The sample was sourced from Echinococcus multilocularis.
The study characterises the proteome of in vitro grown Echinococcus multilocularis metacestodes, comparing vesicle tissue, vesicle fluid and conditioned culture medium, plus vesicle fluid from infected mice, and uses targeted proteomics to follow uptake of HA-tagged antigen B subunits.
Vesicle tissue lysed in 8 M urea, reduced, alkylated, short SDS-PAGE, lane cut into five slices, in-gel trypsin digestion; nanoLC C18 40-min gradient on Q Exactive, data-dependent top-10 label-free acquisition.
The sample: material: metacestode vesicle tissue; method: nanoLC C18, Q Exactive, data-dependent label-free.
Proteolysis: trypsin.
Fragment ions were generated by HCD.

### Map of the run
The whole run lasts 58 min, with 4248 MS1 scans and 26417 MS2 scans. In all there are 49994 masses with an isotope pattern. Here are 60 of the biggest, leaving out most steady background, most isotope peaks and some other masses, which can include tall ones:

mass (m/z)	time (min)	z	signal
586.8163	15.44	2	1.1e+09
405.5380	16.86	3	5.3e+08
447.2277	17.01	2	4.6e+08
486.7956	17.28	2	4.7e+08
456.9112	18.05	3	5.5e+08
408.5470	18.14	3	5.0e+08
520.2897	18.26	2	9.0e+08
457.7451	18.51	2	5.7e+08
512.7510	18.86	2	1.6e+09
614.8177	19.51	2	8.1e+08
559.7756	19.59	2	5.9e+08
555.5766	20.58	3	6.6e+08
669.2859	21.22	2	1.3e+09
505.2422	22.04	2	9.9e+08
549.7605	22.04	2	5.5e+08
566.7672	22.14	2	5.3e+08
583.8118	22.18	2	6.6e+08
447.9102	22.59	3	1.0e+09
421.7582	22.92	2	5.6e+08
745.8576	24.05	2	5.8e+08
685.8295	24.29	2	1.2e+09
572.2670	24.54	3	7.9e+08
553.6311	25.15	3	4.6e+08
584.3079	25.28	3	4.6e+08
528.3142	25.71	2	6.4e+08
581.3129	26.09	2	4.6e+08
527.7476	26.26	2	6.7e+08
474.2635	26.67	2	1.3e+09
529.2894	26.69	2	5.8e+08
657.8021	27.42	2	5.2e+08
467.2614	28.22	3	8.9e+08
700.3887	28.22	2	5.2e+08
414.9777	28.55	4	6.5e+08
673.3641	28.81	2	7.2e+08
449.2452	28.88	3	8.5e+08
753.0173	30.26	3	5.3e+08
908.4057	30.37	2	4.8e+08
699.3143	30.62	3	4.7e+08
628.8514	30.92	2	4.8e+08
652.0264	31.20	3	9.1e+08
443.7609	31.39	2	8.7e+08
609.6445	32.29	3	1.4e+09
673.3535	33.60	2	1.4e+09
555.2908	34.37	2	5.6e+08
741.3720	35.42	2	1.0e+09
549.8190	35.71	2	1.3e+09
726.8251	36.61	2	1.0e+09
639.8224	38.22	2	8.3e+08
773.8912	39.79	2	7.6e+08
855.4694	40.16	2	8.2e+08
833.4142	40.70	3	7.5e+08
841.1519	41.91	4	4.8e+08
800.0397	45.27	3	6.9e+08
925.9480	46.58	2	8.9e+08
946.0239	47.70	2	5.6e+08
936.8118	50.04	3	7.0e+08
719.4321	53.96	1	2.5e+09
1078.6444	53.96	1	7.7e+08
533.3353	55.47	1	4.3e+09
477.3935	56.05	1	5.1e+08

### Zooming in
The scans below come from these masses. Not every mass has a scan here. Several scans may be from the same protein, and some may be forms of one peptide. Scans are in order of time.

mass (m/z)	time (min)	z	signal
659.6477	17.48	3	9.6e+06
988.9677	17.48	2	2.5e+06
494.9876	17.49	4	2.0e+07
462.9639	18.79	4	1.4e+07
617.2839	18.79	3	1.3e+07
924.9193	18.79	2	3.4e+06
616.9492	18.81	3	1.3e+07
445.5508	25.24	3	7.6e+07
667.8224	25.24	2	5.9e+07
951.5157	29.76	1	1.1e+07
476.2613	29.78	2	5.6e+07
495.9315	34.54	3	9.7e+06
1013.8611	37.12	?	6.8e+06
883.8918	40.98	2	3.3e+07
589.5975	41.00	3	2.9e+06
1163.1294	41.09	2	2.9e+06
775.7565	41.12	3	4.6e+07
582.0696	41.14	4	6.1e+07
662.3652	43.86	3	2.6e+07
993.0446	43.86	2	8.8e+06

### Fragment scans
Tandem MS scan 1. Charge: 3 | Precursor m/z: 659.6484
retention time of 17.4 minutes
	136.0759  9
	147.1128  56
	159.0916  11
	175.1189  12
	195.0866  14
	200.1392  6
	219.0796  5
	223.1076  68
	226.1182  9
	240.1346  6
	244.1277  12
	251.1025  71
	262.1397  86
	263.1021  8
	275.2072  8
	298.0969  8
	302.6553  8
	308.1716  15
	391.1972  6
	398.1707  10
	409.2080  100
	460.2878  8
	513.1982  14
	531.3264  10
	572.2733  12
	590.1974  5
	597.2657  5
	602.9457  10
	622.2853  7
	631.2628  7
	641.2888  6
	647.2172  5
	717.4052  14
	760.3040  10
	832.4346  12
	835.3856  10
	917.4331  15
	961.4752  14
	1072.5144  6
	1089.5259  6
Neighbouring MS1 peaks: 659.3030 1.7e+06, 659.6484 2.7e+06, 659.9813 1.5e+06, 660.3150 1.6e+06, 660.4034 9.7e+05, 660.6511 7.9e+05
Fragment annotation: y1 at 147.1128, y2 at 275.2072, y4 at 460.2878, y5 at 531.3264, y6 at 717.4052, y7 at 832.4346, y8 at 961.4752, y9 at 1089.5259, y13(2+) at 835.3856, y14(3+) at 602.9457, b3 at 308.1716, b5 at 631.2628, b6 at 760.3040, y9-NH3 at 1072.5144, Imm-Y at 136.0759, Imm-W at 159.0916
Putative peptide: IGHC(cam)YEKQEDWANAKK
P(correct): 0.99

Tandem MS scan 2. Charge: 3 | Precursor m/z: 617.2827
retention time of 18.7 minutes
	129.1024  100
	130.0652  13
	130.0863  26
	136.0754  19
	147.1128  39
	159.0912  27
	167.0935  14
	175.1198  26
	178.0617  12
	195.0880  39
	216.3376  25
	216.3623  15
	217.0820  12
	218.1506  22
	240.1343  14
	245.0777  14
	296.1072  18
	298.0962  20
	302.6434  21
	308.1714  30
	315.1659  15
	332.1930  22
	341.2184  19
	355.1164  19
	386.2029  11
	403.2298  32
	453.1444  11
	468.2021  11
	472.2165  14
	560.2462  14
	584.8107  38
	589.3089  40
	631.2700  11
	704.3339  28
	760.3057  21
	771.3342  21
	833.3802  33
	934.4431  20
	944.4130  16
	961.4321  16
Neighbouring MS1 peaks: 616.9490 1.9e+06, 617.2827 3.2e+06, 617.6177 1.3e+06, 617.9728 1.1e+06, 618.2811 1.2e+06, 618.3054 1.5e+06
Fragment annotation: y1 at 147.1128, y2 at 218.1506, y3 at 332.1930, y4 at 403.2298, y5 at 589.3089, y6 at 704.3339, y7 at 833.3802, y8 at 961.4321, y12(2+) at 771.3342, y13(3+) at 560.2462, b3 at 308.1714, b4 at 468.2021, b5 at 631.2700, b6 at 760.3057, y1-H2O at 129.1024, y1-NH3 at 130.0863, y3-NH3 at 315.1659, y4-NH3 at 386.2029, y8-NH3 at 944.4130, y8-H2O(2+) at 472.2165, internal-GH-CO at 167.0935, internal-GH at 195.0880, internal-ED-CO at 217.0820, internal-ED at 245.0777, internal-HC(cam) at 298.0962, internal-GHC(cam) at 355.1164, internal-C(cam)YE at 453.1444, Imm-Y at 136.0754, Imm-W at 159.0912
Putative peptide: IGHC(cam)YEKQEDWANAK at M+1
P(correct): 0.99

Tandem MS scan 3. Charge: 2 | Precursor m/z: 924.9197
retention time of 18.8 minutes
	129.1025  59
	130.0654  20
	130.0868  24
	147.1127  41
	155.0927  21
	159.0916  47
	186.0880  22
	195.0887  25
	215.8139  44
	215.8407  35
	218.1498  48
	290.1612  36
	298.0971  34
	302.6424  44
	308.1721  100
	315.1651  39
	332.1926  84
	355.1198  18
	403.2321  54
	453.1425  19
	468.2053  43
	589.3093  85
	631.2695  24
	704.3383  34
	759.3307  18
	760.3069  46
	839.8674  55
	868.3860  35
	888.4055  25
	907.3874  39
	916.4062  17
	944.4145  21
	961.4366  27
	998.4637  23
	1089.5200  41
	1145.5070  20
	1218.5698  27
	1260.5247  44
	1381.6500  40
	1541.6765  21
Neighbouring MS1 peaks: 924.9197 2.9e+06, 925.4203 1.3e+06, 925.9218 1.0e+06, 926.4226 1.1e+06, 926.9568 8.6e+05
Relative to scan 1, this peptide measures about 128.10 Da lighter. Recurring here: that scan's b3, b5, b6 and y1. Moved by the same mass: scan 1's y4 to 332.1926 (y3 here), y5 to 403.2321 (y4 here), y6 to 589.3093 (y5 here), y7 to 704.3383 (y6 here), y9 to 961.4366 (y8 here).
Fragment annotation: y1 at 147.1127, y2 at 218.1498, y3 at 332.1926, y4 at 403.2321, y5 at 589.3093, y6 at 704.3383, y8 at 961.4366, y9 at 1089.5200, y10 at 1218.5698, y11 at 1381.6500, y12 at 1541.6765, y13(2+) at 839.8674, y14(2+) at 868.3860, b3 at 308.1721, b4 at 468.2053, b5 at 631.2695, b6 at 760.3069, b7 at 888.4055, b9 at 1145.5070, b10 at 1260.5247, b12(2+) at 759.3307, y1-H2O at 129.1025, y1-NH3 at 130.0868, y3-NH3 at 315.1651, y8-NH3 at 944.4145, b3-H2O at 290.1612, b8-H2O at 998.4637, prec-NH3(2+) at 916.4062, internal-AN at 186.0880, internal-GH at 195.0887, internal-HC(cam) at 298.0971, internal-GHC(cam) at 355.1198, internal-C(cam)YE at 453.1425, Imm-W at 159.0916
Putative peptide: IGHC(cam)YEKQEDWANAK
P(correct): 0.99

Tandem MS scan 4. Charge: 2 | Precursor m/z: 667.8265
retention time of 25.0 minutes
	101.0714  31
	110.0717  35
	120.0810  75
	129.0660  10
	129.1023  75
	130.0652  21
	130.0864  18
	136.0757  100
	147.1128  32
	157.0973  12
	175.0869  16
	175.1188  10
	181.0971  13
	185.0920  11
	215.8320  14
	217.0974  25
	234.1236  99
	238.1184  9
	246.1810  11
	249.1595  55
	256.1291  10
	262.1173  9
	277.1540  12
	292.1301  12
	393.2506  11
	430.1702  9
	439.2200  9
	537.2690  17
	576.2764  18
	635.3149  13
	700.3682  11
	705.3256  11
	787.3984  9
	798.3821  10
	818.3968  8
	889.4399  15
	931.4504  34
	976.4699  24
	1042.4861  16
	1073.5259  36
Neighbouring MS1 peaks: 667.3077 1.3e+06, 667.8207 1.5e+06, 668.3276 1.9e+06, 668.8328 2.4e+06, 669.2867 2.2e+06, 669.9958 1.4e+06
Fragment annotation: y1 at 147.1128, y3 at 439.2200, y4 at 576.2764, y5 at 705.3256, y6 at 818.3968, y7 at 889.4399, y8 at 976.4699, y9 at 1073.5259, y9(2+) at 537.2690, b2 at 262.1173, y1-H2O at 129.1023, y1-NH3 at 130.0864, a2 at 234.1236, internal-PS-CO at 157.0973, internal-PS at 185.0920, internal-PSA-H2O at 238.1184, internal-PSA at 256.1291, internal-EHY at 430.1702, internal-PSAIEH at 635.3149, Imm-H at 110.0717, Imm-F at 120.0810, Imm-Y at 136.0757
Putative peptide: NFPSAIEHYEK
P(correct): 0.90

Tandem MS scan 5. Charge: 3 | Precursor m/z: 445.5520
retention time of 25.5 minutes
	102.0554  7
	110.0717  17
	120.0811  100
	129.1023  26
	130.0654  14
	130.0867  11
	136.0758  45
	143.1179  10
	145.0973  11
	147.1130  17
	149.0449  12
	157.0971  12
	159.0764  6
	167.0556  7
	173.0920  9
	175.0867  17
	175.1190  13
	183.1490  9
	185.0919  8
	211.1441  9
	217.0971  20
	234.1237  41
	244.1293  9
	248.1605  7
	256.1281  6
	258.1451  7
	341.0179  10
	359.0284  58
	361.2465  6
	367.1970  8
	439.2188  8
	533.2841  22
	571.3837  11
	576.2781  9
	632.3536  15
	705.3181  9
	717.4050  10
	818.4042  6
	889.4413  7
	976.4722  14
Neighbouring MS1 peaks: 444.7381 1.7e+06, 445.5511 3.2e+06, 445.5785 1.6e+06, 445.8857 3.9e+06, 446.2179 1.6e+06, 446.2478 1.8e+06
The same neutral mass as scan 4, at another charge and at about the same time. Shared peaks include that scan's y1, y3, y4, y5, y6, y7 and y8.
Fragment annotation: y1 at 147.1130, y3 at 439.2188, y4 at 576.2781, y5 at 705.3181, y6 at 818.4042, y7 at 889.4413, y8 at 976.4722, y1-H2O at 129.1023, y1-NH3 at 130.0867, y2-H2O at 258.1451, a2 at 234.1237, internal-PS-CO at 157.0971, internal-SA at 159.0764, internal-PS at 185.0919, internal-PSA at 256.1281, Imm-E at 102.0554, Imm-H at 110.0717, Imm-F at 120.0811, Imm-Y at 136.0758
Putative peptide: NFPSAIEHYEK
P(correct): 0.99

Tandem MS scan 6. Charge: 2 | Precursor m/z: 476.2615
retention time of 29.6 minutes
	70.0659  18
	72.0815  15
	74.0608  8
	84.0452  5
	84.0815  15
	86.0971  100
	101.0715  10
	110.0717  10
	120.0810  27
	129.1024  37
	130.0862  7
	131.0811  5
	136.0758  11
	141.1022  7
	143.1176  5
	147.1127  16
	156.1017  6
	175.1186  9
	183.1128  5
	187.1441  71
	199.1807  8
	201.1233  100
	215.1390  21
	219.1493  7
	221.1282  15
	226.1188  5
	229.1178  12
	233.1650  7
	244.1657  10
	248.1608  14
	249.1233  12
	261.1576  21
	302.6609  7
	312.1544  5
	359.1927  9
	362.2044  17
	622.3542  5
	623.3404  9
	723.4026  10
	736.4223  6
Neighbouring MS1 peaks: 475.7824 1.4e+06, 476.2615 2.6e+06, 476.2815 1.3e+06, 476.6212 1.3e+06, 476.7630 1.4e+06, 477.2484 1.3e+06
Fragment annotation: y1 at 147.1127, y2 at 261.1576, y3 at 362.2044, y5 at 622.3542, y6 at 723.4026, b2 at 229.1178, y1-H2O at 129.1024, y1-NH3 at 130.0862, b3-H2O at 312.1544, a2 at 201.1233, internal-IT-CO at 187.1441, internal-IT at 215.1390, internal-TF-CO at 221.1282, internal-TF at 249.1233, Imm-T at 74.0608, Imm-K-NH3 at 84.0815, Imm-L/I at 86.0971, Imm-F at 120.0810
Putative peptide: DITFLTNK
P(correct): 0.99

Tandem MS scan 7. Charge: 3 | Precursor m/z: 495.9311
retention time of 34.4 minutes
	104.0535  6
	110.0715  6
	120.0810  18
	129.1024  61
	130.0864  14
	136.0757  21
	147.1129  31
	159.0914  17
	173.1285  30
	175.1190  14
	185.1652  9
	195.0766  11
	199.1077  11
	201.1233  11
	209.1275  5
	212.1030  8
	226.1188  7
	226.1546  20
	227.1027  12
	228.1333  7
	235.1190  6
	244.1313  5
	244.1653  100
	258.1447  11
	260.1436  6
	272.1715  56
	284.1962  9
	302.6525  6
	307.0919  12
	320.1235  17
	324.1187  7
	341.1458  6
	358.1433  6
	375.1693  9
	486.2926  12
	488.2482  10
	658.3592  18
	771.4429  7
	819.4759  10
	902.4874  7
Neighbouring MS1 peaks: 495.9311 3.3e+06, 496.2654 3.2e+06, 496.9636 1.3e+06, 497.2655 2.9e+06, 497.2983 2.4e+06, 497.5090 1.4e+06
Fragment annotation: y1 at 147.1129, y2 at 244.1653, b2 at 212.1030, b3 at 341.1458, y1-H2O at 129.1024, y1-NH3 at 130.0864, y2-H2O at 226.1546, b2-NH3 at 195.0766, b3-NH3 at 324.1187, internal-LGL at 284.1962, internal-PEM at 358.1433, internal-MKD at 375.1693, Imm-M at 104.0535
Putative peptide: NPEMLGLLMKDPK
P(correct): 0.90

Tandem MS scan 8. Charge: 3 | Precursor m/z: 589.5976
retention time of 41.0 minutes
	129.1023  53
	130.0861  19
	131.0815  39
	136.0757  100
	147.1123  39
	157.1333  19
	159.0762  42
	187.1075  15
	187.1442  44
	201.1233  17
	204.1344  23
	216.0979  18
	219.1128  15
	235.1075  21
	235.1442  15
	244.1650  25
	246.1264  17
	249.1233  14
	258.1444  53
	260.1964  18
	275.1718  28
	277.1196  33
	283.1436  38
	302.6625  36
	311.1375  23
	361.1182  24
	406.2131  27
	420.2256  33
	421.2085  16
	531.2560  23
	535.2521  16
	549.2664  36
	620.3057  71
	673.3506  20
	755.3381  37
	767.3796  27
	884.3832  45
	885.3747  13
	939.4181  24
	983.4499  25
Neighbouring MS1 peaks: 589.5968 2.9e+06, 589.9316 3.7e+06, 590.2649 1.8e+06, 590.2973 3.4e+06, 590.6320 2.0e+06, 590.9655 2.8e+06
Fragment annotation: y1 at 147.1123, y2 at 260.1964, y3 at 420.2256, y4 at 549.2664, y5 at 620.3057, y6 at 767.3796, y8 at 939.4181, b2 at 159.0762, b3 at 258.1444, b4 at 421.2085, b8 at 885.3747, y1-H2O at 129.1023, y1-NH3 at 130.0861, y4-H2O at 531.2560, a2 at 131.0815, internal-FA at 219.1128, internal-FE-CO at 249.1233, internal-FE at 277.1196, internal-YF-CO at 283.1436, internal-YF at 311.1375, internal-AEC(cam) at 361.1182, Imm-Y at 136.0757
Putative peptide: SAVYFEMGDFAEC(cam)IK
P(correct): 0.99
Likely interfering peptide: TGLSVSQIVEGYEMAGK (3+), giving y2 at 204.1344, y3 at 275.1718, y4 at 406.2131, y5 at 535.2521, b7 at 673.3506, y7 at 755.3381, y8 at 884.3832, y9 at 983.4499

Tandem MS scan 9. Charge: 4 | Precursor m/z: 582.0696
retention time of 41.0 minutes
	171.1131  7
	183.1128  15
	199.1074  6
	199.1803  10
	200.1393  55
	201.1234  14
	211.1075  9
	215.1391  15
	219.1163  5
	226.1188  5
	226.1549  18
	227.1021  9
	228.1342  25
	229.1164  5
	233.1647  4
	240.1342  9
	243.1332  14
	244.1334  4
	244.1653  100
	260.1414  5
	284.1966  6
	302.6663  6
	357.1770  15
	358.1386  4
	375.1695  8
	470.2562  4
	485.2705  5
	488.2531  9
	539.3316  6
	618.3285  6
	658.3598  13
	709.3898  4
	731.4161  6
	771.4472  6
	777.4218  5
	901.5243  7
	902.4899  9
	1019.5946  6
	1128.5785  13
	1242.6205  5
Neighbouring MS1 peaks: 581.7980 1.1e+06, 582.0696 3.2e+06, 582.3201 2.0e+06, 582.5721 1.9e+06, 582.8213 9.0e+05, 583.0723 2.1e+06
Fragment annotation: y2 at 244.1653, y5 at 618.3285, y6 at 731.4161, y8 at 901.5243, b2 at 228.1342, b3 at 357.1770, b4 at 470.2562, y2-H2O at 226.1549, b2-NH3 at 211.1075, a2 at 200.1393, internal-LG at 171.1131, internal-PE-CO at 199.1074, internal-LE-CO at 215.1391, internal-PE at 227.1021, internal-LE at 243.1332, internal-MK at 260.1414, internal-LGL at 284.1966, internal-MKD at 375.1695, internal-LEKN at 485.2705, internal-LMKD at 488.2531
Putative peptide: NLELLEKNPEMLGLLMKDPK
P(correct): 0.90

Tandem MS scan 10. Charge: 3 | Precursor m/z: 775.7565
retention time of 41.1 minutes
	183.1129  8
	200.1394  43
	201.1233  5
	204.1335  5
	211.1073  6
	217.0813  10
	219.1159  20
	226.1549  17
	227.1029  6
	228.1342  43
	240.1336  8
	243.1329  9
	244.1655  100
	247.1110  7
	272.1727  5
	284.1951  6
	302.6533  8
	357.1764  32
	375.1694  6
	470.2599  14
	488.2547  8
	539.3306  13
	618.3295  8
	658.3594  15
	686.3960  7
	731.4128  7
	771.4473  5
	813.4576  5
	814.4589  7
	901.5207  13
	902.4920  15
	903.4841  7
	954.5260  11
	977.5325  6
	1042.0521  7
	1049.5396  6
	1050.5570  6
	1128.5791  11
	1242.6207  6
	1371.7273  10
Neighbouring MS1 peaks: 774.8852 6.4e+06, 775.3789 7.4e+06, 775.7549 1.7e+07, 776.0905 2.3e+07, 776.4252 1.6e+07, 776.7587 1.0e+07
Same neutral mass as scan 9, at another charge and at about the same time. Recurring here: that scan's b2, b3, b4, y2, y5, y6 and y8.
Fragment annotation: y2 at 244.1655, y5 at 618.3295, y6 at 731.4128, y8 at 901.5207, y12 at 1371.7273, b2 at 228.1342, b3 at 357.1764, b4 at 470.2599, b8 at 954.5260, y2-H2O at 226.1549, b2-NH3 at 211.1073, a2 at 200.1394, internal-PE at 227.1029, internal-LE at 243.1329, internal-LGL at 284.1951, internal-MKD at 375.1694, internal-LMKD at 488.2547
Putative peptide: NLELLEKNPEMLGLLMKDPK
P(correct): 0.90

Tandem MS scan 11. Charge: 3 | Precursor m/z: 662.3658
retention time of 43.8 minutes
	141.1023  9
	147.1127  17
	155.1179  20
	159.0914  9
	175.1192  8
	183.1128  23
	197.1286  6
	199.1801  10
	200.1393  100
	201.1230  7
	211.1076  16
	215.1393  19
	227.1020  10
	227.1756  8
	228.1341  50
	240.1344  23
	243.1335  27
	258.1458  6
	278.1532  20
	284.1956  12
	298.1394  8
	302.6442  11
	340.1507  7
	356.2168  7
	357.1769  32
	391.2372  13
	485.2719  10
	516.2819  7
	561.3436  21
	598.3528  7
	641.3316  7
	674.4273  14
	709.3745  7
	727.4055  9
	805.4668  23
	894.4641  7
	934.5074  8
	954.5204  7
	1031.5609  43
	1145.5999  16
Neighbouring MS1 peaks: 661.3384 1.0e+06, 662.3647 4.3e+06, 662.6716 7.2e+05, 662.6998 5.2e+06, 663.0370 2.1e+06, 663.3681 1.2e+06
Compared with scan 10, the neutral mass is about 340.17 Da lighter. Shared peaks include that scan's b2, b3 and b8. Shifted by that mass: scan 10's y5 to 278.1532 (y2 here), y6 to 391.2372 (y3 here), y8 to 561.3436 (y5 here), y12 to 1031.5609 (y9 here).
Fragment annotation: y1 at 147.1127, y2 at 278.1532, y3 at 391.2372, y5 at 561.3436, y6 at 674.4273, y7 at 805.4668, y8 at 934.5074, y9 at 1031.5609, y9(2+) at 516.2819, y10 at 1145.5999, b2 at 228.1341, b3 at 357.1769, b8 at 954.5204, b2-NH3 at 211.1076, b3-NH3 at 340.1507, a2 at 200.1393, internal-LL-CO at 199.1801, internal-LE-CO at 215.1393, internal-PE at 227.1020, internal-LL at 227.1756, internal-EK-H2O at 240.1344, internal-LE at 243.1335, internal-EK at 258.1458, internal-LGL at 284.1956, internal-LEL at 356.2168, internal-LEKN at 485.2719, internal-PEMLGL at 641.3316
Putative peptide: NLELLEKNPEMLGLLMK
P(correct): 0.99

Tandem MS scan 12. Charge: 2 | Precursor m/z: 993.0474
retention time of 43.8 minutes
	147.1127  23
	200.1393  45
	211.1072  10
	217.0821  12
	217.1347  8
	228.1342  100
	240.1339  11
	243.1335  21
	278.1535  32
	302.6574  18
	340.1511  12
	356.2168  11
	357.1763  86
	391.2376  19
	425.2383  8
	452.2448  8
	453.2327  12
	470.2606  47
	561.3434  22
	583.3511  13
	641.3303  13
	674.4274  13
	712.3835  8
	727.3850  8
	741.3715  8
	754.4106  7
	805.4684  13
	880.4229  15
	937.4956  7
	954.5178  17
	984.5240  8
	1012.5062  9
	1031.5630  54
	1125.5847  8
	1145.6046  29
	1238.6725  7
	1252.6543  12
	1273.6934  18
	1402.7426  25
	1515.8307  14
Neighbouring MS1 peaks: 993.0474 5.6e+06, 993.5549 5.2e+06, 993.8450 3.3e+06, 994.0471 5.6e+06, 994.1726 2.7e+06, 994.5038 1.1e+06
The same neutral mass as scan 11, in a different charge state and at about the same time. Recurring here: that scan's y1, y2, y3, y5, y6, y7, y9 and y10.
Fragment annotation: y1 at 147.1127, y2 at 278.1535, y3 at 391.2376, y5 at 561.3434, y6 at 674.4274, y7 at 805.4684, y9 at 1031.5630, y10 at 1145.6046, y11 at 1273.6934, y12 at 1402.7426, y13 at 1515.8307, b2 at 228.1342, b3 at 357.1763, b4 at 470.2606, b6 at 712.3835, b8 at 954.5178, b2-NH3 at 211.1072, b3-NH3 at 340.1511, b4-NH3 at 453.2327, b8-NH3 at 937.4956, a2 at 200.1393, prec-NH3(2+) at 984.5240, internal-LE at 243.1335, internal-LEL at 356.2168, internal-PEMLGL at 641.3303
Putative peptide: NLELLEKNPEMLGLLMK
P(correct): 0.99

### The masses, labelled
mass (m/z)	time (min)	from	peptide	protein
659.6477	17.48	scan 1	IGHC(cam)YEKQEDWANAKK	Stress-induced-phosphoprotein 1 (A0A087W2F4)
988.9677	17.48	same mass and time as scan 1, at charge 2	IGHC(cam)YEKQEDWANAKK	Stress-induced-phosphoprotein 1 (A0A087W2F4)
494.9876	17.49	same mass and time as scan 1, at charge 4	IGHC(cam)YEKQEDWANAKK	Stress-induced-phosphoprotein 1 (A0A087W2F4)
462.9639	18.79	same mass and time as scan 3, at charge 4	IGHC(cam)YEKQEDWANAK	Stress-induced-phosphoprotein 1 (A0A087W2F4)
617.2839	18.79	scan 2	IGHC(cam)YEKQEDWANAK at M+1	Stress-induced-phosphoprotein 1 (A0A087W2F4)
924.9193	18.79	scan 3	IGHC(cam)YEKQEDWANAK	Stress-induced-phosphoprotein 1 (A0A087W2F4)
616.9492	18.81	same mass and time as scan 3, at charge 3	IGHC(cam)YEKQEDWANAK	Stress-induced-phosphoprotein 1 (A0A087W2F4)
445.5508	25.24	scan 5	NFPSAIEHYEK	Stress-induced-phosphoprotein 1 (A0A087W2F4)
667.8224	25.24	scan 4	NFPSAIEHYEK	Stress-induced-phosphoprotein 1 (A0A087W2F4)
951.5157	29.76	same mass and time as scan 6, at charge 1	DITFLTNK	Stress-induced-phosphoprotein 1 (A0A087W2F4)
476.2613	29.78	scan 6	DITFLTNK	Stress-induced-phosphoprotein 1 (A0A087W2F4)
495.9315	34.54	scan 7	NPEMLGLLMKDPK	Stress-induced-phosphoprotein 1 (A0A087W2F4)
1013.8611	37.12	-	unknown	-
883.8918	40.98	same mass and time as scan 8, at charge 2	SAVYFEMGDFAEC(cam)IK	Stress-induced-phosphoprotein 1 (A0A087W2F4)
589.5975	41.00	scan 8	SAVYFEMGDFAEC(cam)IK	Stress-induced-phosphoprotein 1 (A0A087W2F4)
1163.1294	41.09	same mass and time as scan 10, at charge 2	NLELLEKNPEMLGLLMKDPK	Stress-induced-phosphoprotein 1 (A0A087W2F4)
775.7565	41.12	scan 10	NLELLEKNPEMLGLLMKDPK	Stress-induced-phosphoprotein 1 (A0A087W2F4)
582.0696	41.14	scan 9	NLELLEKNPEMLGLLMKDPK	Stress-induced-phosphoprotein 1 (A0A087W2F4)
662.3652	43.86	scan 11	NLELLEKNPEMLGLLMK	Stress-induced-phosphoprotein 1 (A0A087W2F4)
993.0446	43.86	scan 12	NLELLEKNPEMLGLLMK	Stress-induced-phosphoprotein 1 (A0A087W2F4)

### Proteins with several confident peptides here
- Scans 1, 2, 3, 4, 5, 6, 7, 8, 9, 10, 11 and 12: 8 peptides of Stress-induced-phosphoprotein 1 (EmuJ_000264900, A0A087W2F4). These scans cover residues 188-207, 269-279, 287-309 and 335-350 of its 568 residues.